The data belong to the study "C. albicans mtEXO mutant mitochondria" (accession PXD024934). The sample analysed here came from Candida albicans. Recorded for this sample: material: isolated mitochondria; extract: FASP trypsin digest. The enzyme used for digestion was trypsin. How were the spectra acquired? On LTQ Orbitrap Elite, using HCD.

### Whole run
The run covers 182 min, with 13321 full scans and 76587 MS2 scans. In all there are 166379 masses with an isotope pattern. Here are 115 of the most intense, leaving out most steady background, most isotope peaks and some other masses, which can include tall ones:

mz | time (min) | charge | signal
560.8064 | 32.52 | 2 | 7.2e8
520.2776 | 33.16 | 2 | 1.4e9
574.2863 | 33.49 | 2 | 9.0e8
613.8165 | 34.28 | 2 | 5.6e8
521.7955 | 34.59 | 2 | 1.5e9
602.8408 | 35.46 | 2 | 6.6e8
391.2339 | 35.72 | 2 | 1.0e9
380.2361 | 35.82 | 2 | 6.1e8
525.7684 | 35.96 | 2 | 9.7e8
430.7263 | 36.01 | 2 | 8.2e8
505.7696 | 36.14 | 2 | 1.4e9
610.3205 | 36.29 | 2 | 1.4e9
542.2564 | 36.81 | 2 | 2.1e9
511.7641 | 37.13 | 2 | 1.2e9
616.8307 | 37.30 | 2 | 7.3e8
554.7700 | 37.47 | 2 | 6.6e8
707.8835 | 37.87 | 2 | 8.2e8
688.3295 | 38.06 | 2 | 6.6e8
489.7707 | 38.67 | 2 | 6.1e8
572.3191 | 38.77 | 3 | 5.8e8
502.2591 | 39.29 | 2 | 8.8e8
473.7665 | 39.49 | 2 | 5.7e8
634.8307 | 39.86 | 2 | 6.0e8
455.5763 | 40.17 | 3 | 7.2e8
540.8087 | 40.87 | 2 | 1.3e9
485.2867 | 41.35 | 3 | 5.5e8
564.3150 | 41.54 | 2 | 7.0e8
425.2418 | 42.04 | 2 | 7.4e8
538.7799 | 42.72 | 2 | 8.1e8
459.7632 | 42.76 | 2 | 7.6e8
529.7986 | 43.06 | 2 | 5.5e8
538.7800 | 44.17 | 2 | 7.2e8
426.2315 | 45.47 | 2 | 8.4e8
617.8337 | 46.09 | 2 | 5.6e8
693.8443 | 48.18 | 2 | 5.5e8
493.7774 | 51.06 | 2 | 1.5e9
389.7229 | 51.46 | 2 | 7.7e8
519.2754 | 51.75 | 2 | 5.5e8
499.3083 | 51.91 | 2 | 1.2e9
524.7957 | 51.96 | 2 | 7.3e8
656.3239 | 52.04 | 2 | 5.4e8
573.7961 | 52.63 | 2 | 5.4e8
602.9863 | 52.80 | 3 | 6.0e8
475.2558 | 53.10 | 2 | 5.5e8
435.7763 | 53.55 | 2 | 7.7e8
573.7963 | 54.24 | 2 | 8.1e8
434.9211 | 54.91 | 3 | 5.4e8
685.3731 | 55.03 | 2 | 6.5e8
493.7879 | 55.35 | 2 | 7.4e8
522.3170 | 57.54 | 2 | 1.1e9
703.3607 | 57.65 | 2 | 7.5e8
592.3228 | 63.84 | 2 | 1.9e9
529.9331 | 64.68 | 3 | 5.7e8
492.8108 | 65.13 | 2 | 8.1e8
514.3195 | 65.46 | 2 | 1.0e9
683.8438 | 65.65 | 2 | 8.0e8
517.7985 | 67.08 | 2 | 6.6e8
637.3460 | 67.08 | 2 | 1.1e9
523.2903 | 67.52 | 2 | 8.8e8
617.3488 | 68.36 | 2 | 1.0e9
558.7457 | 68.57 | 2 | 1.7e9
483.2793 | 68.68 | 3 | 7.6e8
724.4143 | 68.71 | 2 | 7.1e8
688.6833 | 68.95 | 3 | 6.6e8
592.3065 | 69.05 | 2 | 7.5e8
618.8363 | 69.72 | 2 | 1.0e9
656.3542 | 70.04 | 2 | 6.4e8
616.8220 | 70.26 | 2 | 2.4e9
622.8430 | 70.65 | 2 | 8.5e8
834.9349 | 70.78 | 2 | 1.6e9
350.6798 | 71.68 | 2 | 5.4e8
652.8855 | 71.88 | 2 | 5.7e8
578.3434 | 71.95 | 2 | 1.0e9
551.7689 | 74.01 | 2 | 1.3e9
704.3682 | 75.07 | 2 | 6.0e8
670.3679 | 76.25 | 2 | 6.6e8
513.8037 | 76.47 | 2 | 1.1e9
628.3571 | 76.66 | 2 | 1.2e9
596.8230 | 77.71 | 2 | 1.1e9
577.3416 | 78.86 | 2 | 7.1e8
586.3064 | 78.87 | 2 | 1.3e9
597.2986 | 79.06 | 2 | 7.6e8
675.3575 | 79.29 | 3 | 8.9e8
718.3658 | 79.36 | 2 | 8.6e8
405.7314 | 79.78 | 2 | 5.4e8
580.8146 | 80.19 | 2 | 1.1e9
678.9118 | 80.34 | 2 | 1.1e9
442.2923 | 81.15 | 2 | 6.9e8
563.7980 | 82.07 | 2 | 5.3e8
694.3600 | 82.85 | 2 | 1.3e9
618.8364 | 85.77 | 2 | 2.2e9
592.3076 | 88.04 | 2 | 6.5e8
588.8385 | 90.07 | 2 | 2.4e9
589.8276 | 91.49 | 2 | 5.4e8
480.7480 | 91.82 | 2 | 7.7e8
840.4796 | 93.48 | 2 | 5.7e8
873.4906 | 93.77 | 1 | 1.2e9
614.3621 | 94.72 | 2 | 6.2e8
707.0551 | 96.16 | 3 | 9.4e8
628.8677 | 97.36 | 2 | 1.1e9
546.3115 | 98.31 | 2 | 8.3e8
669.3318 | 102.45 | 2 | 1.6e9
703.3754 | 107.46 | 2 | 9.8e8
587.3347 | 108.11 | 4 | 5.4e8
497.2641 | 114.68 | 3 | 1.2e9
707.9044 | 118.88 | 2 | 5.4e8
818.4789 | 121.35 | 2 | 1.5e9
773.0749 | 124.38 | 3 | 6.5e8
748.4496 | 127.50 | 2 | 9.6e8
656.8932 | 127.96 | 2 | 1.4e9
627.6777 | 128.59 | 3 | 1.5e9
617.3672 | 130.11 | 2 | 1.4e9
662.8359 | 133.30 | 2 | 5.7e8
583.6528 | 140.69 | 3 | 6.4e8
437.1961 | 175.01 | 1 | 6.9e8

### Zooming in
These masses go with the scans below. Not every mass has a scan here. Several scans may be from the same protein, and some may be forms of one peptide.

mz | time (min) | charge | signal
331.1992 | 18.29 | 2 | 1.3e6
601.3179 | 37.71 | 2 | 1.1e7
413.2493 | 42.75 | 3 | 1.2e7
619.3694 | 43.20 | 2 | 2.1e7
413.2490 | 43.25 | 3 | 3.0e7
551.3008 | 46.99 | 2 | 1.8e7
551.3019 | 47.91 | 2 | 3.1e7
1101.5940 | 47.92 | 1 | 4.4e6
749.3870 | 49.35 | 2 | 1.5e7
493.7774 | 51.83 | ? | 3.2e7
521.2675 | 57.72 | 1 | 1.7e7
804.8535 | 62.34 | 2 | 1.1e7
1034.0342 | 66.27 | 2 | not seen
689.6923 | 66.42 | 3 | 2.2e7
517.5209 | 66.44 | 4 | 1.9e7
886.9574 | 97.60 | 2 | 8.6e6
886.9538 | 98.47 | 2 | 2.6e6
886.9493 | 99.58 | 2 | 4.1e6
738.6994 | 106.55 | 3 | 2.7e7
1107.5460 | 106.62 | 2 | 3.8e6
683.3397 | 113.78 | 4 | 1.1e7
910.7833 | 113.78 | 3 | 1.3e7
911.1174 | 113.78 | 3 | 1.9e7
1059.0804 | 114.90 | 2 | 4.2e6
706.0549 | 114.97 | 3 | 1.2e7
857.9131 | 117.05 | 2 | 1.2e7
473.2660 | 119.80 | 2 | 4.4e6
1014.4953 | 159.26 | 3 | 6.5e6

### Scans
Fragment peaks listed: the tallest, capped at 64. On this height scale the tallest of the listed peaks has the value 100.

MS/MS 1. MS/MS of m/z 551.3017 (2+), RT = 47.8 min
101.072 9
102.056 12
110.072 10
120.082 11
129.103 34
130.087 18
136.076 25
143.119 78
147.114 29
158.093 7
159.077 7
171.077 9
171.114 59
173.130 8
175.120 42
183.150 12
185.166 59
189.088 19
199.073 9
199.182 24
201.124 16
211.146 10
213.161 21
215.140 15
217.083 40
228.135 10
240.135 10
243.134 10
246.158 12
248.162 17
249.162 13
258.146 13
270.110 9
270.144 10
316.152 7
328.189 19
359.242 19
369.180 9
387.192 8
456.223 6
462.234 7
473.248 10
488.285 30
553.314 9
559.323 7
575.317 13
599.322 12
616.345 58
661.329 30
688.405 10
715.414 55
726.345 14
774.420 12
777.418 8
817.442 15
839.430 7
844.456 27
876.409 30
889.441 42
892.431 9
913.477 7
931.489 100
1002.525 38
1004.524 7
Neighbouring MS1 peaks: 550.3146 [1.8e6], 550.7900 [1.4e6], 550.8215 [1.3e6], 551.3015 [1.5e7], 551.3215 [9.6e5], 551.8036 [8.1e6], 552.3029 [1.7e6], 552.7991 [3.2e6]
Peak identities: 101.072 imm Q, 102.056 imm E, 143.119 a2, 158.093 y1-NH3, 159.077 internal-AS, 171.114 b2, 175.120 y1, 189.088 internal-SE-CO, 199.073 internal-SE-H2O, 215.140 internal-EL-CO, 217.083 internal-SE, 228.135 internal-VQ, 240.135 b3-H2O, 243.134 internal-EL, 246.158 y2, 258.146 b3, 316.152 internal-SEV, 359.242 y3, 369.180 b4-H2O, 387.192 b4, 488.285 y4, 599.322 y5-NH3, 616.345 y5, 715.414 y6, 844.456 y7, 913.477 y8-H2O, 931.489 y8, 1002.525 y9
Best candidate: VASEVQELAR (99%)
Source protein: ABC transporter CDR4 (CDR4, O74676)

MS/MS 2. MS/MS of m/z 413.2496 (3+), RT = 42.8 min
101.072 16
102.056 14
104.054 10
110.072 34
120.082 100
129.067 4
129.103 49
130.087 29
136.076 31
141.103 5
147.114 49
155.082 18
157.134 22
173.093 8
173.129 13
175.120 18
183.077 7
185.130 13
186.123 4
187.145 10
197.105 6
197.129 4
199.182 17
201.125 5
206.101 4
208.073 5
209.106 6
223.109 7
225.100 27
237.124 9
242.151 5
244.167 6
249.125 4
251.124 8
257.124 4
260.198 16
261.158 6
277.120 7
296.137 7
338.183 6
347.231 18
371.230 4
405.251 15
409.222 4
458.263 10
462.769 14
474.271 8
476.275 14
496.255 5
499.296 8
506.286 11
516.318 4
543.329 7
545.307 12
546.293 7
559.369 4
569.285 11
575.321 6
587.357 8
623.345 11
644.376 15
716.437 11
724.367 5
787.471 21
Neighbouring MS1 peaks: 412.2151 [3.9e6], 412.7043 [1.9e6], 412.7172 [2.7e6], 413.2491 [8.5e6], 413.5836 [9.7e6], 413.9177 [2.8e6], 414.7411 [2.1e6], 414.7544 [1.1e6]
Peak identities: 101.072 imm Q, 110.072 imm H, 129.103 y1-H2O, 130.087 y1-NH3, 147.114 y1, 199.182 a2, 260.198 y2, 296.137 internal-SHA, 338.183 internal-ISH, 371.230 y3-NH3, 409.222 internal-ISHA, 462.769 y8^2, 499.296 y4-NH3, 506.286 y9^2, 516.318 y4, 716.437 y6, 787.471 y7
Best candidate: IISHASIQQLK (99%)
Source protein: ABC transporter CDR4 (CDR4, O74676)

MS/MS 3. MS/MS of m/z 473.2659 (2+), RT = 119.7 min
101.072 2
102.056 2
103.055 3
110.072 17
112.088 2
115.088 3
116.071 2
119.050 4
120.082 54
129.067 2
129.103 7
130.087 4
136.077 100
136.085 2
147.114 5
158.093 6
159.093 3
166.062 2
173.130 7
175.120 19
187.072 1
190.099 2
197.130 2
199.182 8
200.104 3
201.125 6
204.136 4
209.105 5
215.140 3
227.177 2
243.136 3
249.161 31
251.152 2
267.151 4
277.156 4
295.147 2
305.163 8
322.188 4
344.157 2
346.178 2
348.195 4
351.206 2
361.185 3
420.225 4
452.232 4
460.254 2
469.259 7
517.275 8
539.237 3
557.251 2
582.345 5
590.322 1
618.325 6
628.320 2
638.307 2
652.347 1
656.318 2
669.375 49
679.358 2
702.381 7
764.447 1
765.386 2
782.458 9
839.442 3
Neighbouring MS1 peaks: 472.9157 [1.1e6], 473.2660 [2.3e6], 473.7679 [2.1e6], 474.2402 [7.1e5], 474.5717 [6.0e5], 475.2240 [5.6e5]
Peak identities: 112.088 imm R-NH3, 120.082 imm F, 136.077 imm Y, 158.093 y1-NH3, 173.130 internal-LS-CO, 175.120 y1, 201.125 internal-LS, 249.161 a2, 267.151 internal-FF-CO, 277.156 b2, 295.147 internal-FF, 305.163 y2-NH3, 322.188 y2, 346.178 b3-H2O, 348.195 internal-SLF, 452.232 y3-NH3, 469.259 y3, 582.345 y4, 652.347 y5-NH3, 669.375 y5, 764.447 y6-H2O, 782.458 y6
Best candidate: YLSLFFR (99%)
Source protein: ABC transporter CDR4 (CDR4, O74676)

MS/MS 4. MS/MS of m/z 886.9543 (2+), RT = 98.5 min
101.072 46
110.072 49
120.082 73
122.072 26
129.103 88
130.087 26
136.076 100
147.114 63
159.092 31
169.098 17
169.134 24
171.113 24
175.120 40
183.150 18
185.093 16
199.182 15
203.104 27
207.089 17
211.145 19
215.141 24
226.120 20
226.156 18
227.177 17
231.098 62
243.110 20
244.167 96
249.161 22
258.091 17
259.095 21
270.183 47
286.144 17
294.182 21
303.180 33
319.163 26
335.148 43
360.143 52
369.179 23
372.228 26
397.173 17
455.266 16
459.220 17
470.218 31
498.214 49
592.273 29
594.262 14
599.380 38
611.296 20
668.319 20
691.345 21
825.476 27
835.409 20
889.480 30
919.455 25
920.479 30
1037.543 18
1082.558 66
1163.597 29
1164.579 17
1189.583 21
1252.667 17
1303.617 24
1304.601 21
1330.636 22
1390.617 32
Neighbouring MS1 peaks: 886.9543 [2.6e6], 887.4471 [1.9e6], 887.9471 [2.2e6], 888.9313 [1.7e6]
Peak identities: 101.072 imm Q, 120.082 imm F, 171.113 b2, 175.120 y1, 270.183 b3, 303.180 y2, 835.409 y7, 920.479 b9-H2O, 1390.617 y12
Best candidate: LGVIPVDEN(+0.98)GNFVDQR (40%); else LGVIPVDENGNFVDQR isolated at M+1 (10%)
Source protein: ABC transporter CDR4 (CDR4, O74676), if the peptide is right

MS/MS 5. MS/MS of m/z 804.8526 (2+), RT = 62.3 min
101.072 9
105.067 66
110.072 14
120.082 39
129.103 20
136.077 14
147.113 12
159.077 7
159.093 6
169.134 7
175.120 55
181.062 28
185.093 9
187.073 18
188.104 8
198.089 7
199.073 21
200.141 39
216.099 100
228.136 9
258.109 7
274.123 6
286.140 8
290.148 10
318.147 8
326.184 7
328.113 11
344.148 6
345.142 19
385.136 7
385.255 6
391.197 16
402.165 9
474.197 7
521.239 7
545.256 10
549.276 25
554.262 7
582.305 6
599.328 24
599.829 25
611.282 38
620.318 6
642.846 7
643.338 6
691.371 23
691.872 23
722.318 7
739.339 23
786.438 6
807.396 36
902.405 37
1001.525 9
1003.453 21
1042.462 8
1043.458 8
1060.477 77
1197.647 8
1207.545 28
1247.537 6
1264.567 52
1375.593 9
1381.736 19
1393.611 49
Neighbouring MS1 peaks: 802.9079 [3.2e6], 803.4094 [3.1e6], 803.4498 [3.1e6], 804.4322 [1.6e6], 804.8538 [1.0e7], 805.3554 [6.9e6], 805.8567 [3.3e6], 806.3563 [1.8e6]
Peak identities: 101.072 imm Q, 120.082 imm F, 136.077 imm Y, 159.077 internal-GT, 175.120 y1, 187.073 internal-EG, 188.104 a2, 198.089 b2-H2O, 199.073 b2-NH3, 216.099 b2, 258.109 internal-QE, 290.148 y2, 328.113 b3-NH3, 345.142 b3, 385.136 b4-NH3, 391.197 y3, 402.165 b4, 554.262 y4, 611.282 y5, 722.318 y6-NH3, 739.339 y6, 902.405 y7, 1003.453 y8, 1042.462 y9-H2O, 1043.458 y9-NH3, 1060.477 y9, 1207.545 y10, 1247.537 y11-NH3, 1264.567 y11, 1375.593 y12-H2O, 1393.611 y12
Best candidate: SQEGFGTYQGYTDR (99%)
Source protein: ABC transporter CDR4 (CDR4, O74676)

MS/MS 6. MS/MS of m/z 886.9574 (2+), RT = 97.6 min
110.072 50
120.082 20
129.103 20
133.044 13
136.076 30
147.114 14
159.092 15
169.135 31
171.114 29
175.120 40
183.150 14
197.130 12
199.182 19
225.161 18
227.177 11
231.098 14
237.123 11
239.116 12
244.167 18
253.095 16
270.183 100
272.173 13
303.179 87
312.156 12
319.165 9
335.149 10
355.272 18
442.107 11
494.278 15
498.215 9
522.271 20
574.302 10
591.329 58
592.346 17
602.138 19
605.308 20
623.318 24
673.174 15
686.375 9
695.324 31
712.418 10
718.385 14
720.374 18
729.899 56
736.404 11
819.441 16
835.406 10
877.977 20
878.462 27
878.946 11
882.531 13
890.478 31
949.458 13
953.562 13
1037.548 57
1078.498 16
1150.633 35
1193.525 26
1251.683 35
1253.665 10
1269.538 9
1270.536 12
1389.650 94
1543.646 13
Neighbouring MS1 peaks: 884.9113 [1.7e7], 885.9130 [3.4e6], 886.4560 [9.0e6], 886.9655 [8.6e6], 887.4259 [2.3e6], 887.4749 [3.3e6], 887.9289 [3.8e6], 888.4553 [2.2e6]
Peak identities: 120.082 imm F, 171.114 b2, 175.120 y1, 270.183 b3, 303.179 y2, 312.156 internal-PVD, 695.324 y12^2, 835.406 y7, 949.458 y8, 1078.498 y9, 1193.525 y10, 1389.650 y12
Best candidate: LGVIPVDENGNFVDQR isolated at M+1 (99%)
Source protein: ABC transporter CDR4 (CDR4, O74676)

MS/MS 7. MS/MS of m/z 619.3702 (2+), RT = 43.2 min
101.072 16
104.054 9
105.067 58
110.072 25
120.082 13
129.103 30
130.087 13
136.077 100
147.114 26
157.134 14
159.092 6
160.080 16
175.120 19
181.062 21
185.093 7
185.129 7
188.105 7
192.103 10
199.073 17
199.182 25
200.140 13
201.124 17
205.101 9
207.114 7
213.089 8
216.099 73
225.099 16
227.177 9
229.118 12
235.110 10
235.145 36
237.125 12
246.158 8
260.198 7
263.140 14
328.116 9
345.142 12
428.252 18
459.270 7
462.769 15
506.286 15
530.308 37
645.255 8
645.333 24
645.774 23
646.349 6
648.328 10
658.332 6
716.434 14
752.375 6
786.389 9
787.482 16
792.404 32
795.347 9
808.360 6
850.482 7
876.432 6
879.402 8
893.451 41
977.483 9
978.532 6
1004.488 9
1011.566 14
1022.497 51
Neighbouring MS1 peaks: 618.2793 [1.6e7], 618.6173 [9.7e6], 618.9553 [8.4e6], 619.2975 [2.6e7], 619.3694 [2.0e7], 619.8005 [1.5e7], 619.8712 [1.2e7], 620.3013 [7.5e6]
The same neutral mass as scan 2, at another charge and at about the same time. Recurring here: that scan's y1, y2, y6, y8^2 and y9^2.
Peak identities: 101.072 imm Q, 110.072 imm H, 129.103 y1-H2O, 130.087 y1-NH3, 147.114 y1, 199.182 a2, 227.177 b2, 260.198 y2, 462.769 y8^2, 506.286 y9^2, 716.434 y6, 850.482 b8, 1011.566 y9
Best candidate: IISHASIQQLK (99%)
Source protein: ABC transporter CDR4 (CDR4, O74676)
Probably co-isolated: SQETFDANVAR/2 at m/z 619.30, with 175.120 y1, 216.099 b2, 246.158 y2, 345.142 b3, 459.270 y4, 530.308 y5, 645.333 y6, 792.404 y7, 893.451 y8, 1022.497 y9

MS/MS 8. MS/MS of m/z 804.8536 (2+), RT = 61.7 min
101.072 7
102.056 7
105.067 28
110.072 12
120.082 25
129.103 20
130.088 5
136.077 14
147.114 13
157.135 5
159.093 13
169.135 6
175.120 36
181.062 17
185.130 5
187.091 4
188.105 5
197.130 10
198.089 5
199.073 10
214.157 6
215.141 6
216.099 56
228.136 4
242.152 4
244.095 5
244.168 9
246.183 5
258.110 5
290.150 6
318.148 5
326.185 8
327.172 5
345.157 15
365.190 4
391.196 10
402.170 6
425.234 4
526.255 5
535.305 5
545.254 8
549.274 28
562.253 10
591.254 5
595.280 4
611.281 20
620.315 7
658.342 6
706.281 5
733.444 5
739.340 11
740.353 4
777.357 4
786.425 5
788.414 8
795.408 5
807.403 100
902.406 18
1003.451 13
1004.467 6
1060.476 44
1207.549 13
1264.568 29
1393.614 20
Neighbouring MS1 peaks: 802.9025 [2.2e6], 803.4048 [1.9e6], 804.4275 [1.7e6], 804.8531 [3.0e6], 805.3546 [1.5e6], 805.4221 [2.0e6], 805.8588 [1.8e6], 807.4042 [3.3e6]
Same precursor as scan 5. Shared peaks include scan 5's y5, y6, y7, y8, y9, y10, y11 and y12.
Peak identities: 101.072 imm Q, 102.056 imm E, 120.082 imm F, 136.077 imm Y, 175.120 y1, 188.105 a2, 198.089 b2-H2O, 199.073 b2-NH3, 216.099 b2, 258.110 internal-QE, 290.150 y2, 391.196 y3, 402.170 b4, 611.281 y5, 739.340 y6, 902.406 y7, 1003.451 y8, 1060.476 y9, 1207.549 y10, 1264.568 y11, 1393.614 y12
Best candidate: SQEGFGTYQGYTDR (99%)
Source protein: ABC transporter CDR4 (CDR4, O74676)

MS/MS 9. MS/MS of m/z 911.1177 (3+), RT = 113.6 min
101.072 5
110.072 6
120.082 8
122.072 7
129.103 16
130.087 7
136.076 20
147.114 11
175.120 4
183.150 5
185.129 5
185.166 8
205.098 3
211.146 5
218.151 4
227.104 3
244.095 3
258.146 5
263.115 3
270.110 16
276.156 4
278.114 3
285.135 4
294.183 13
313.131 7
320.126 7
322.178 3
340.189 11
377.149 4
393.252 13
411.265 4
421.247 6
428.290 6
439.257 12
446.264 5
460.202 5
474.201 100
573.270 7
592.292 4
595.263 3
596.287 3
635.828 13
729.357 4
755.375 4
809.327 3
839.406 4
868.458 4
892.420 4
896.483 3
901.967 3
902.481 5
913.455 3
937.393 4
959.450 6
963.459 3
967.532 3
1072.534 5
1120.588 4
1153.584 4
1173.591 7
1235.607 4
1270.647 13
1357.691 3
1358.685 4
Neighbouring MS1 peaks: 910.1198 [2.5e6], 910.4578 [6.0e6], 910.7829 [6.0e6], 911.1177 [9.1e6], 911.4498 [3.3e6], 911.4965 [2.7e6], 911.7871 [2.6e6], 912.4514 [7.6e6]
Peak identities: 101.072 imm Q, 110.072 imm H, 129.103 y1-H2O, 130.087 y1-NH3, 136.076 imm Y, 147.114 y1, 258.146 y2-H2O, 276.156 y2, 592.292 y6, 729.357 y7, 755.375 b7, 868.458 b8, 959.450 y9, 967.532 b9, 1072.534 y10, 1153.584 b11, 1235.607 y11
Best candidate: KSPEGQQIVADVDQYLTEHSSAAEK isolated at M+1 (90%)
Source protein: ABC transporter CDR4 (CDR4, O74676)

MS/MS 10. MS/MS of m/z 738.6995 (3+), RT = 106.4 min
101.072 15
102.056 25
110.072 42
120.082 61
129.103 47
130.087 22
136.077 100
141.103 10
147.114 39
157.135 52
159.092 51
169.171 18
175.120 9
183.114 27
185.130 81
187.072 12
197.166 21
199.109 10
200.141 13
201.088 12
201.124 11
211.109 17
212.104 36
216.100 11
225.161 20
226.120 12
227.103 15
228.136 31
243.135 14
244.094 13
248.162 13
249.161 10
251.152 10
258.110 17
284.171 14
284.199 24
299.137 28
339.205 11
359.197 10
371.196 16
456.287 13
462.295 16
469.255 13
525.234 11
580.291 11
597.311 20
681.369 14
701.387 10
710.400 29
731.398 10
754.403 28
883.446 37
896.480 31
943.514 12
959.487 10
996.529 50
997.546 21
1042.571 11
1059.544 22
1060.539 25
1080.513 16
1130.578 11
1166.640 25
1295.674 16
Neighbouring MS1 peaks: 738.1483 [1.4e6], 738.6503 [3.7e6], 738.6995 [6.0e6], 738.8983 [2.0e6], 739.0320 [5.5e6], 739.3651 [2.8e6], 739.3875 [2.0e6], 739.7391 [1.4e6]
Peak identities: 101.072 imm Q, 102.056 imm E, 110.072 imm H, 120.082 imm F, 129.103 y1-H2O, 130.087 y1-NH3, 136.077 imm Y, 147.114 y1, 159.092 imm W, 200.141 a2, 211.109 b2-NH3, 228.136 b2, 284.171 y2, 299.137 internal-PNS, 469.255 y4, 525.234 internal-PNSPE, 580.291 y5-NH3, 597.311 y5, 710.400 y6, 896.480 y7, 1059.544 y8, 1060.539 y8 isotope, 1130.578 y9
Best candidate: LNPNSPEFNAAYWIQNAHK (99%)
Source protein: ABC transporter CDR4 (CDR4, O74676)

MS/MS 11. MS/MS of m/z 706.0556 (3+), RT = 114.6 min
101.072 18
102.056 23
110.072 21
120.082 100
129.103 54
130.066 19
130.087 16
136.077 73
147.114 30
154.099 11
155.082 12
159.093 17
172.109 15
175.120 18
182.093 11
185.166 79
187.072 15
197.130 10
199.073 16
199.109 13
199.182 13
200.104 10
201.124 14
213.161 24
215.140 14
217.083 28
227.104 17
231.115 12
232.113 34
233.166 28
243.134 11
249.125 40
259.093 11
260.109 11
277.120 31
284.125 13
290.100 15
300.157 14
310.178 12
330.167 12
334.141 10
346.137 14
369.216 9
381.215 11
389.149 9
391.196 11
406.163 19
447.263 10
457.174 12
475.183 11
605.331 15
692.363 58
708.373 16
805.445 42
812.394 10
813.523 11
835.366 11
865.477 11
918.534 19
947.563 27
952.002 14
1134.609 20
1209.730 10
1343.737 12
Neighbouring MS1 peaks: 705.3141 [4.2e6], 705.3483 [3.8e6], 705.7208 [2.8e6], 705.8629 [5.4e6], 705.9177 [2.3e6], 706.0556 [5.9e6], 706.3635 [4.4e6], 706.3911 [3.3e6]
Peak identities: 120.082 imm F, 129.103 y1-H2O, 130.087 y1-NH3, 136.077 imm Y, 147.114 y1, 185.166 a2, 213.161 b2, 290.100 internal-SSD, 310.178 y2, 369.216 b4-H2O, 381.215 y3, 947.563 y9, 952.002 y17^2
Best candidate: LVSSDIDYFKPVTIGVAYK isolated at M+1 (90%)
Source protein: ABC transporter CDR4 (CDR4, O74676)

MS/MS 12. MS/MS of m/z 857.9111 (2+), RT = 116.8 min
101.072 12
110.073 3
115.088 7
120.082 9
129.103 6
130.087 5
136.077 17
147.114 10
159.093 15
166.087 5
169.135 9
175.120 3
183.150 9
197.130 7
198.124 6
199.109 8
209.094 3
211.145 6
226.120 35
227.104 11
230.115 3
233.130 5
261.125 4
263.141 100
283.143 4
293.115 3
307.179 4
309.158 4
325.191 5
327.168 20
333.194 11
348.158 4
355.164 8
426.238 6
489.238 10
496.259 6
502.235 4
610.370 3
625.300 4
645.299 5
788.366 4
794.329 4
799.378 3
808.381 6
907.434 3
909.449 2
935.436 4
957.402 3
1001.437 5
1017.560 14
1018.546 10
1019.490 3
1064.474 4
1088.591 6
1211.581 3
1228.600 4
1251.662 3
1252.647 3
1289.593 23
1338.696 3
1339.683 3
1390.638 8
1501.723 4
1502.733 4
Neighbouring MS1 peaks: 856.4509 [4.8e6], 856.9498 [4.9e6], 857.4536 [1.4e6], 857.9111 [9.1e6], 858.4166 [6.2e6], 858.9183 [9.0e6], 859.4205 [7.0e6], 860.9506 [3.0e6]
Peak identities: 101.072 imm Q, 120.082 imm F, 129.103 y1-H2O, 130.087 y1-NH3, 136.077 imm Y, 147.114 y1, 159.093 imm W, 169.135 a2, 197.130 b2, 307.179 b3-H2O, 309.158 internal-PQT-H2O, 325.191 b3, 327.168 internal-PQT, 333.194 y2, 355.164 internal-PQE, 426.238 b4, 496.259 y3, 502.235 internal-PQEF, 625.300 y4, 645.299 y9^2, 788.366 y5, 799.378 y12-H2O^2, 808.381 y12^2, 909.449 b8-H2O, 935.436 y6, 1064.474 y7, 1289.593 y9, 1390.638 y10
Best candidate: VPQTPQEFYEYWK (99%)
Source protein: ABC transporter CDR4 (CDR4, O74676)
Probably co-isolated: LPYSYAPYFPQPIR/2 at m/z 856.45, with 175.120 y1, 211.145 b2, 610.370 y5, 1017.560 y8, 1088.591 y9, 1251.662 y10, 1338.696 y11

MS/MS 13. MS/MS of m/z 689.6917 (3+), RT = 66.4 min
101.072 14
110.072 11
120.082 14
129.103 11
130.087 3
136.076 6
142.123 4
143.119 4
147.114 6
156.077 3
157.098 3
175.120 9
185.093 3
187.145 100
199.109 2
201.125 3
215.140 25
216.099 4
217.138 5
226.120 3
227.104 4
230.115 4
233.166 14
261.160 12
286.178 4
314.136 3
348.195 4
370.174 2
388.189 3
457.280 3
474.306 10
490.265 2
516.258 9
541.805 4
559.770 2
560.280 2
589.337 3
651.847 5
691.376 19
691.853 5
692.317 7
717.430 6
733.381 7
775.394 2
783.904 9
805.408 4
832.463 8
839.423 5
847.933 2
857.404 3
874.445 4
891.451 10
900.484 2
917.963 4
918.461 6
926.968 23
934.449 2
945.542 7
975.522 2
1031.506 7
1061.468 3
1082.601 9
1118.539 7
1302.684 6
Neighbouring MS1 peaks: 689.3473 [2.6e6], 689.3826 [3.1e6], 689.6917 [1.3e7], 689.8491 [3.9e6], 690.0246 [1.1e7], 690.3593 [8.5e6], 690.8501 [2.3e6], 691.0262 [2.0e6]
Peak identities: 101.072 imm Q, 110.072 imm H, 136.076 imm Y, 175.120 y1, 187.145 a2, 215.140 b2, 216.099 internal-SQ, 230.115 internal-QT, 286.178 b3, 457.280 y4-NH3, 474.306 y4, 541.805 y9^2, 589.337 y5, 651.847 y11^2, 717.430 y6, 733.381 y12^2, 775.394 y13-NH3^2, 783.904 y13^2, 832.463 y7, 839.423 y14-NH3^2, 847.933 y14^2, 891.451 y15^2, 917.963 y16-H2O^2, 918.461 y16-NH3^2, 926.968 y16^2, 945.542 y8, 1082.601 y9, 1302.684 y11
Best candidate: TIASQTYGYHIDKDSVIR (99%)
Source protein: ABC transporter CDR4 (CDR4, O74676)
Probably co-isolated: FLSPELSDSAANK/2 at m/z 689.85, with 147.114 y1, 261.160 b2, 348.195 b3, 490.265 y5, 805.408 y8, 934.449 y9, 1031.506 y10, 1118.539 b11

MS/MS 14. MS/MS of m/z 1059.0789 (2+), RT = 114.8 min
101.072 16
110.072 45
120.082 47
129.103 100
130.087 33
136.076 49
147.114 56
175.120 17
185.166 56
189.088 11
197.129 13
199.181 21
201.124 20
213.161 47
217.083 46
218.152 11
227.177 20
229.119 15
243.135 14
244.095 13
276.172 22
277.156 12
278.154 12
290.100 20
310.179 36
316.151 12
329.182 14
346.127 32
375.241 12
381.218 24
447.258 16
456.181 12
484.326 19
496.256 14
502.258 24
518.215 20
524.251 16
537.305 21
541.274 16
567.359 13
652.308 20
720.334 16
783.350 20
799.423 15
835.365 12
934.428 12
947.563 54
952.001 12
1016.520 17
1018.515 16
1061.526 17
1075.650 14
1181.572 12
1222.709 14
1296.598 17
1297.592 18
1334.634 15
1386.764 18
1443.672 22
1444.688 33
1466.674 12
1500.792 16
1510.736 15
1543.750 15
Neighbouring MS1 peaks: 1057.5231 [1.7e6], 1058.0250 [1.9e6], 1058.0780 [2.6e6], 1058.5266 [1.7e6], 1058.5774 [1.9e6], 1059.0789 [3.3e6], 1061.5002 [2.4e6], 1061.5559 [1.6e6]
Peak identities: 120.082 imm F, 129.103 y1-H2O, 130.087 y1-NH3, 136.076 imm Y, 147.114 y1, 185.166 a2, 213.161 b2, 290.100 internal-SSD, 310.179 y2, 316.151 internal-SDI, 381.218 y3, 502.258 b5, 537.305 y5, 947.563 y9, 952.001 y17^2, 1075.650 y10, 1222.709 y11, 1500.792 y13
Best candidate: LVSSDIDYFKPVTIGVAYK isolated at M+2 (99%)
Source protein: ABC transporter CDR4 (CDR4, O74676)

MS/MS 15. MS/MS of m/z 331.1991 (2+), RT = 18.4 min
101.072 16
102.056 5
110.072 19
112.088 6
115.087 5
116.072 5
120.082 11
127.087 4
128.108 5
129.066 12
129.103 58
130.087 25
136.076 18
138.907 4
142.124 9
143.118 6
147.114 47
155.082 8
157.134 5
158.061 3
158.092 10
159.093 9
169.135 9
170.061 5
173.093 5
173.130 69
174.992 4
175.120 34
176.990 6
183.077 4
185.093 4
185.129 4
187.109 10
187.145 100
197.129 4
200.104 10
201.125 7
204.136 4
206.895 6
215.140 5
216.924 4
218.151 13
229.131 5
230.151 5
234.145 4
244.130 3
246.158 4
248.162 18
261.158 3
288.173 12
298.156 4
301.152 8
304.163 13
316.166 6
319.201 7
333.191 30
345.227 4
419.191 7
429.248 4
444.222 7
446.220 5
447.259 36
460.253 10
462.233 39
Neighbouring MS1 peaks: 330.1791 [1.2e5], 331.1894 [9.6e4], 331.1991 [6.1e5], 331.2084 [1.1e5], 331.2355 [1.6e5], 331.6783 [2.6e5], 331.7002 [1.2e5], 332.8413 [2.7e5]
Peak identities: 129.103 y1-H2O, 130.087 y1-NH3, 147.114 y1, 187.109 y4-NH3^2, 187.145 a2, 197.129 b2-H2O, 200.104 internal-GAA, 215.140 b2, 230.151 y2-H2O, 244.130 internal-AAT, 248.162 y2, 301.152 internal-GAAT, 319.201 y3, 429.248 y5-H2O, 447.259 y5
Best candidate: TIGAATK (50%)
Source protein: ABC transporter CDR4 (CDR4, O74676), if the peptide is right

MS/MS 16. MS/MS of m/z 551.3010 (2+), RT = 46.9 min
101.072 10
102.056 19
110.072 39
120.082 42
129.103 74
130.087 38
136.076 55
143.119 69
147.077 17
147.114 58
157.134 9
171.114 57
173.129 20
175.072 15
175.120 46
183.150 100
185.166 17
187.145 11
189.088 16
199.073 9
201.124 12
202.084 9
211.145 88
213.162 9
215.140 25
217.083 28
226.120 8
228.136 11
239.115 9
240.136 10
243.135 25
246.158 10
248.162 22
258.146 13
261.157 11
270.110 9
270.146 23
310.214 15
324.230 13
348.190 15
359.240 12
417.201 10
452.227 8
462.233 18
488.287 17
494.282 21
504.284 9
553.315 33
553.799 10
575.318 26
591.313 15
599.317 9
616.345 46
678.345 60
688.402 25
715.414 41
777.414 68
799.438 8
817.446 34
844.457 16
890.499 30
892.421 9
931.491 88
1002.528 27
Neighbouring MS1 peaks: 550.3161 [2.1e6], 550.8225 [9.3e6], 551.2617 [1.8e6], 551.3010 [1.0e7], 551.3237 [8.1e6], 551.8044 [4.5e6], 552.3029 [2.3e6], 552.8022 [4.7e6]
The same precursor as scan 1. The peaks in common include scan 1's y2, y3, y4, y5, y6, y7, y8 and y9.
Peak identities: 101.072 imm Q, 102.056 imm E, 143.119 a2, 171.114 b2, 175.120 y1, 240.136 b3-H2O, 246.158 y2, 258.146 b3, 359.240 y3, 488.287 y4, 599.317 y5-NH3, 616.345 y5, 715.414 y6, 844.457 y7, 931.491 y8, 1002.528 y9
Best candidate: VASEVQELAR (99%)
Source protein: ABC transporter CDR4 (CDR4, O74676)
Probably co-isolated: LPIVSSGGAATK/2 at m/z 550.82, with 147.114 y1, 211.145 b2, 248.162 y2, 324.230 b3, 504.284 y6, 591.313 y7, 678.345 y8, 777.414 y9, 890.499 y10

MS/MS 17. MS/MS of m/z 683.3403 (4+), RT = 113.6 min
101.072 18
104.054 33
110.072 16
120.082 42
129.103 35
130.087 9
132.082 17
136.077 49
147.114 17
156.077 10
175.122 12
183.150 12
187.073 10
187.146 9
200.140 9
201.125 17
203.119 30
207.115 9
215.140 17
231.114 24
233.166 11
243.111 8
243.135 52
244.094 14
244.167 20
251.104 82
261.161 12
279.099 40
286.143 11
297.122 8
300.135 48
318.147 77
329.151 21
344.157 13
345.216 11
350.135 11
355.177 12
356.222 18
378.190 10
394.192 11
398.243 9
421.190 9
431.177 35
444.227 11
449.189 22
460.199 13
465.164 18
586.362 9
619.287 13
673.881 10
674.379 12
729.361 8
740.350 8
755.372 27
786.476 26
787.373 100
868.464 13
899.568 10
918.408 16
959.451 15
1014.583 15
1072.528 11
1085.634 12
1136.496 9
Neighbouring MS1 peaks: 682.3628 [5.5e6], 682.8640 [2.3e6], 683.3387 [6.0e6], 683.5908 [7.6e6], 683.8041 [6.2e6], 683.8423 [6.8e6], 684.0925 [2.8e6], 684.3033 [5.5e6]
Peak identities: 101.072 imm Q, 110.072 imm H, 129.103 y1-H2O, 130.087 y1-NH3, 136.077 imm Y, 147.114 y1, 378.190 b7^2, 421.190 y8-NH3^2, 729.361 y7, 755.372 b7, 868.464 b8, 959.451 y9, 1072.528 y10
Best candidate: KSPEGQQIVADVDQYLTEHSSAAEK (90%)
Source protein: ABC transporter CDR4 (CDR4, O74676)
Probably co-isolated: DYADISIAVATPK/2 at m/z 682.36, with 244.167 y2, 279.099 b2, 345.216 y3, 350.135 b3, 465.164 b4, 586.362 y6, 786.476 y8, 899.568 y9, 1014.583 y10, 1085.634 y11

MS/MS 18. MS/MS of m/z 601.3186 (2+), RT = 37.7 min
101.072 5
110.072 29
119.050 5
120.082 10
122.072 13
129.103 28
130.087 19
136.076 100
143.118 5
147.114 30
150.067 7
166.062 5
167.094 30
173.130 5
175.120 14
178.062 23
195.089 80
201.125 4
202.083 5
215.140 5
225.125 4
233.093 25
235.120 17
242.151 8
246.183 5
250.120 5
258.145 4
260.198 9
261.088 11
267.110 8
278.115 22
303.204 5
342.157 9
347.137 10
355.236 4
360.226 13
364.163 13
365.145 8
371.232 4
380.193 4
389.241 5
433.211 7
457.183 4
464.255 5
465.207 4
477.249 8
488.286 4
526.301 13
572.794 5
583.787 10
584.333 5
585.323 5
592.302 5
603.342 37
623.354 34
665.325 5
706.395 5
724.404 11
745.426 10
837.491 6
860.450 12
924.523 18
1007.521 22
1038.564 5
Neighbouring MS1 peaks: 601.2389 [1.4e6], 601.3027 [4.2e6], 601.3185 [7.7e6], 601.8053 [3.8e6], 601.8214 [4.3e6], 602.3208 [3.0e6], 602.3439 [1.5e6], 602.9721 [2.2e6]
Peak identities: 110.072 imm H, 129.103 y1-H2O, 130.087 y1-NH3, 136.076 imm Y, 147.114 y1, 173.130 internal-SL-CO, 201.125 internal-SL, 202.083 internal-NS, 215.140 internal-LT, 235.120 internal-PH, 250.120 a2, 260.198 y2, 261.088 b2-NH3, 267.110 internal-HE, 278.115 b2, 347.137 b3-H2O, 364.163 internal-PHE, 365.145 b3, 371.232 y3-H2O, 380.193 internal-HEI, 389.241 y3, 477.249 internal-PHEI, 526.301 y4, 623.354 y5, 706.395 y6-H2O, 724.404 y6, 837.491 y7, 924.523 y8, 1038.564 y9
Best candidate: YNSLTPHEIK (99%)
Source protein: ABC transporter CDR4 (CDR4, O74676)
Probably co-isolated: GHFDSGLQGGVK/2 at m/z 601.31, with 195.089 b2, 246.183 y2, 303.204 y3, 342.157 b3, 360.226 y4, 457.183 b4, 488.286 y5, 745.426 y8, 860.450 y9, 1007.521 y10

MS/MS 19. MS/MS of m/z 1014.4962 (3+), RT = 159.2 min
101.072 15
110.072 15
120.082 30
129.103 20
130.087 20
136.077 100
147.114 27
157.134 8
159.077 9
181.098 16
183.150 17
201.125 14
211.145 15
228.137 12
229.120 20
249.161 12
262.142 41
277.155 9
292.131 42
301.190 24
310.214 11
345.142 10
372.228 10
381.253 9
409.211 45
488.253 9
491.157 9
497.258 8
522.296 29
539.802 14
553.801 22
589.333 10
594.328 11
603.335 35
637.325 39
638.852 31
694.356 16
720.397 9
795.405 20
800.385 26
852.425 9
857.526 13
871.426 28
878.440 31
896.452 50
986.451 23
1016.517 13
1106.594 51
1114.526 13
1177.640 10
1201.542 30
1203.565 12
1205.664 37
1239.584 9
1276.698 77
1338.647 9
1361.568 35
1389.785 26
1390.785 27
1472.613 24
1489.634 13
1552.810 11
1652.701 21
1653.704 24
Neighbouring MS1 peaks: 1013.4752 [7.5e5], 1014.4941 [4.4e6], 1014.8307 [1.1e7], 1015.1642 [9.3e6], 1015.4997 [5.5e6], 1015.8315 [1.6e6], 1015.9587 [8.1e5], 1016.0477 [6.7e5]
Peak identities: 101.072 imm Q, 110.072 imm H, 120.082 imm F, 129.103 y1-H2O, 130.087 y1-NH3, 136.077 imm Y, 147.114 y1, 159.077 b2, 183.150 internal-PL-CO, 201.125 internal-DI-CO, 211.145 internal-PL, 229.120 internal-DI, 249.161 internal-IY-CO, 262.142 y2, 277.155 internal-IY, 292.131 internal-YQ, 310.214 internal-PLV, 345.142 b4, 381.253 internal-PLVA, 409.211 y3, 488.253 b10-H2O^2, 491.157 internal-C(+57.02)SQD, 497.258 b10^2, 522.296 y4, 553.801 b11^2, 594.328 b12-H2O^2, 603.335 b12^2, 637.325 y5, 638.852 b13^2, 694.356 b7, 795.405 b8, 800.385 y6, 871.426 y7, 878.440 b9-H2O, 896.452 b9, 986.451 y8, 1106.594 b11, 1201.542 y10, 1205.664 b12, 1276.698 b13, 1361.568 y11, 1389.785 b14, 1390.785 b14 isotope, 1472.613 y12-NH3, 1489.634 y12, 1652.701 y13, 1653.704 y13 isotope
Best candidate: ASADIVHTTPLVAIYQC(+57.02)SQDAYDLFDK (99%)
Source protein: ABC transporter CDR4 (CDR4, O74676)

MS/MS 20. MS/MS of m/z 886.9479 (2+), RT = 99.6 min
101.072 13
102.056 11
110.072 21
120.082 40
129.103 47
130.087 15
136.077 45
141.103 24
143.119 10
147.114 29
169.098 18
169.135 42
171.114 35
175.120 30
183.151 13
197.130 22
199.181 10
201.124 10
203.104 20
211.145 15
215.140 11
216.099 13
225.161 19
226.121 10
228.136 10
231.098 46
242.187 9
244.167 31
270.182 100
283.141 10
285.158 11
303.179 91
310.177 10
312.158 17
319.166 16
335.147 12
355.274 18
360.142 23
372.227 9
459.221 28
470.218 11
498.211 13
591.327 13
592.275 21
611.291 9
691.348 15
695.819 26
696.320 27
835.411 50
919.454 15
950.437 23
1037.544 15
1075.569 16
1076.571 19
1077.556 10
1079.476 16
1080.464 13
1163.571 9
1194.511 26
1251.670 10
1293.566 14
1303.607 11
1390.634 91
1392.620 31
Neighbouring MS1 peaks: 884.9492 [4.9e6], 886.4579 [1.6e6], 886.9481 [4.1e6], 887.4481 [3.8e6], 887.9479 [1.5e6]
Peak identities: 101.072 imm Q, 102.056 imm E, 120.082 imm F, 143.119 a2, 171.114 b2, 175.120 y1, 242.187 a3, 270.182 b3, 303.179 y2, 312.158 internal-PVD, 695.819 y12^2, 696.320 y12^2 isotope, 835.411 y7, 950.437 y8, 1079.476 y9, 1194.511 y10, 1293.566 y11, 1390.634 y12
Best candidate: LGVIPVDEN(+0.98)GNFVDQR (99%)
Source protein: ABC transporter CDR4 (CDR4, O74676)

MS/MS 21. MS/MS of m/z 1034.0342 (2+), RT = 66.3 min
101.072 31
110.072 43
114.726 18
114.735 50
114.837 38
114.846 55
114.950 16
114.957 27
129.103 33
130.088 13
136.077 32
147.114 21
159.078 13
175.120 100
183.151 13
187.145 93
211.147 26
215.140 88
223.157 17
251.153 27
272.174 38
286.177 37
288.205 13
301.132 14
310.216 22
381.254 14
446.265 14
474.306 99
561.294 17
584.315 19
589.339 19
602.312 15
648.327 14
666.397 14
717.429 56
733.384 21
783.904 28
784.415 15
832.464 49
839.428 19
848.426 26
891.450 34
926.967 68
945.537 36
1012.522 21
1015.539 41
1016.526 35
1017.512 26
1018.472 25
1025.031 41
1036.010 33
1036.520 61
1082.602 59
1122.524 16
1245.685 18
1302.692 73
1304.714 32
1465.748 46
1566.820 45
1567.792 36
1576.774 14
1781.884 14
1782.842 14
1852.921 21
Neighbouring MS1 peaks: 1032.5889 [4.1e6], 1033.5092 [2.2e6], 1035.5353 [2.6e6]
The same neutral mass as scan 13, in a different charge state and at about the same time. Shared peaks include that scan's y7, y8, y9, y11, y12^2, y13^2, y15^2 and y16^2.
Peak identities: 101.072 imm Q, 110.072 imm H, 136.077 imm Y, 159.078 internal-AS, 175.120 y1, 187.145 a2, 215.140 b2, 223.157 internal-HI-CO, 251.153 internal-HI, 286.177 b3, 288.205 y2, 301.132 internal-YH, 474.306 y4, 584.315 b6-H2O, 589.339 y5, 602.312 b6, 717.429 y6, 733.384 y12^2, 783.904 y13^2, 832.464 y7, 839.428 y14-NH3^2, 891.450 y15^2, 926.967 y16^2, 945.537 y8, 1025.031 prec-H2O^2, 1082.602 y9, 1122.524 b10, 1302.692 y11, 1465.748 y12, 1781.884 y15, 1852.921 y16
Best candidate: TIASQTYGYHIDKDSVIR (99%)
Source protein: ABC transporter CDR4 (CDR4, O74676)

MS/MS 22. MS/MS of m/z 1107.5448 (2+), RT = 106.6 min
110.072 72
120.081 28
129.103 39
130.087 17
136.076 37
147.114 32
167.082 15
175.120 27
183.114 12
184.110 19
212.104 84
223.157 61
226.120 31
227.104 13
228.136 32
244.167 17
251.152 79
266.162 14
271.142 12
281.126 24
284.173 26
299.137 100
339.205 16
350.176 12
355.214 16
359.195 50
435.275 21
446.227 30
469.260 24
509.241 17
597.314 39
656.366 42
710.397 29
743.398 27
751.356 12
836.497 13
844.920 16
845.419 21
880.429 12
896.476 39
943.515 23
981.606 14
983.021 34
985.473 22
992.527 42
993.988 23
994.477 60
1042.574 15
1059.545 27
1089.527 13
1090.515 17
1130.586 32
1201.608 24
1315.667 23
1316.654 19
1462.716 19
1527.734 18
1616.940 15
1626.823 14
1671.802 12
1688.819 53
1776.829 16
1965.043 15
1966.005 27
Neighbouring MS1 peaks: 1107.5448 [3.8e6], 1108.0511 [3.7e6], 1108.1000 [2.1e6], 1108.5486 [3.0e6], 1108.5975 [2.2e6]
The same neutral mass as scan 10, at another charge and at about the same time. Recurring here: that scan's y1, y2, y4, y5, y6, y7, y8 and y9.
Peak identities: 110.072 imm H, 120.081 imm F, 129.103 y1-H2O, 130.087 y1-NH3, 136.076 imm Y, 147.114 y1, 228.136 b2, 266.162 y2-H2O, 281.126 internal-PNS-H2O, 284.173 y2, 299.137 internal-PNS, 355.214 y3, 469.260 y4, 509.241 b5-NH3, 597.314 y5, 710.397 y6, 844.920 y14^2, 845.419 y14^2 isotope, 896.476 y7, 985.473 y17-NH3^2, 993.988 y17^2, 1059.545 y8, 1130.586 y9, 1201.608 y10, 1315.667 y11, 1462.716 y12, 1671.802 y14-NH3, 1688.819 y14
Best candidate: LNPNSPEFNAAYWIQNAHK (99%)
Source protein: ABC transporter CDR4 (CDR4, O74676)

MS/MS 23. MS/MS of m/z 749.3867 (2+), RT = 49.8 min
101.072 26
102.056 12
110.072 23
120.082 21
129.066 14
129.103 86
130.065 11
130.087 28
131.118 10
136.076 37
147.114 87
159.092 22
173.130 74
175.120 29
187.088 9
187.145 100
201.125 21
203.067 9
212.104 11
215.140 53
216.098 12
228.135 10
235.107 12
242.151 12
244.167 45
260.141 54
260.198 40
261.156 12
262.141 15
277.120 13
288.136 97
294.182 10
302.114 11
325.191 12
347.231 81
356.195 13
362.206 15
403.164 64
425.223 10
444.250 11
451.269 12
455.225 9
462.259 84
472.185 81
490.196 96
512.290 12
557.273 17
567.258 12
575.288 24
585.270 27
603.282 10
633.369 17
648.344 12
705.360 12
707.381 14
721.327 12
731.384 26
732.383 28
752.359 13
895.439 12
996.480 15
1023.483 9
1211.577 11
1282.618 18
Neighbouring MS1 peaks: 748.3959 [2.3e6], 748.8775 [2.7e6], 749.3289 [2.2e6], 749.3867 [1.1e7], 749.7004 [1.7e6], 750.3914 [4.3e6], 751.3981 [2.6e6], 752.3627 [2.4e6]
Peak identities: 101.072 imm Q, 110.072 imm H, 129.103 y1-H2O, 130.087 y1-NH3, 136.076 imm Y, 147.114 y1, 187.145 a2, 215.140 b2, 262.141 y2, 512.290 y4, 732.383 y6, 895.439 y7, 996.480 y8, 1211.577 y10, 1282.618 y11
Best candidate: TIASQTYGYHIDK isolated at M+1 (90%)
Source protein: ABC transporter CDR4 (CDR4, O74676)

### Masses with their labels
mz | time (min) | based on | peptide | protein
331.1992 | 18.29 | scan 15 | TIGAATK (only a guess) | CDR4, if the peptide is right
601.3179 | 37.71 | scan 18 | YNSLTPHEIK | CDR4
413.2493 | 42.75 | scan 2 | IISHASIQQLK | CDR4
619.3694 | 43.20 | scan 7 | IISHASIQQLK | CDR4
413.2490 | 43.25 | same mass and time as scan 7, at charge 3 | IISHASIQQLK | CDR4
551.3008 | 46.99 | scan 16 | VASEVQELAR | CDR4
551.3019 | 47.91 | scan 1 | VASEVQELAR | CDR4
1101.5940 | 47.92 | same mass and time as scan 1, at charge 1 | VASEVQELAR | CDR4
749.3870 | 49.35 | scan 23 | TIASQTYGYHIDK isolated at M+1 | CDR4
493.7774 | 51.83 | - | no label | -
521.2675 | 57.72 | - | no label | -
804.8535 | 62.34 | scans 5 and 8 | SQEGFGTYQGYTDR | CDR4
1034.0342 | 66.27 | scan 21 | TIASQTYGYHIDKDSVIR | CDR4
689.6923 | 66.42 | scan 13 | TIASQTYGYHIDKDSVIR | CDR4
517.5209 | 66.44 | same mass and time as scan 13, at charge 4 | TIASQTYGYHIDKDSVIR | CDR4
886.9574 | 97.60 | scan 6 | LGVIPVDENGNFVDQR isolated at M+1 | CDR4
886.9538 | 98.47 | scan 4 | LGVIPVDEN(+0.98)GNFVDQR (only a guess) | CDR4, if the peptide is right
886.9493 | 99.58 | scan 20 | LGVIPVDEN(+0.98)GNFVDQR | CDR4
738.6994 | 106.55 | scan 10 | LNPNSPEFNAAYWIQNAHK | CDR4
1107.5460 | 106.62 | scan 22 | LNPNSPEFNAAYWIQNAHK | CDR4
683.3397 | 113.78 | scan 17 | KSPEGQQIVADVDQYLTEHSSAAEK | CDR4
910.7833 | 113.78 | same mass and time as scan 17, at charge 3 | KSPEGQQIVADVDQYLTEHSSAAEK | CDR4
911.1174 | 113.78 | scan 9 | KSPEGQQIVADVDQYLTEHSSAAEK isolated at M+1 | CDR4
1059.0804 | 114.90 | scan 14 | LVSSDIDYFKPVTIGVAYK isolated at M+2 | CDR4
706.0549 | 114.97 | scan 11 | LVSSDIDYFKPVTIGVAYK isolated at M+1 | CDR4
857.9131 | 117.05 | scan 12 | VPQTPQEFYEYWK | CDR4
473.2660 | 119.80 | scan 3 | YLSLFFR | CDR4
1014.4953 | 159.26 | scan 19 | ASADIVHTTPLVAIYQC(+57.02)SQDAYDLFDK | CDR4

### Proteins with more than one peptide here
- Scans 1, 2, 3, 5, 6, 7, 8, 9, 10, 11, 12, 13, 14, 16, 17, 18, 19, 20, 21, 22 and 23: 13 peptides of ABC transporter CDR4 (CDR4, O74676). These scans cover residues 18-52, 76-129, 153-159, 202-229, 350-376 and 434-471 of its 1490 residues. Scans 4 and 15 may belong here too.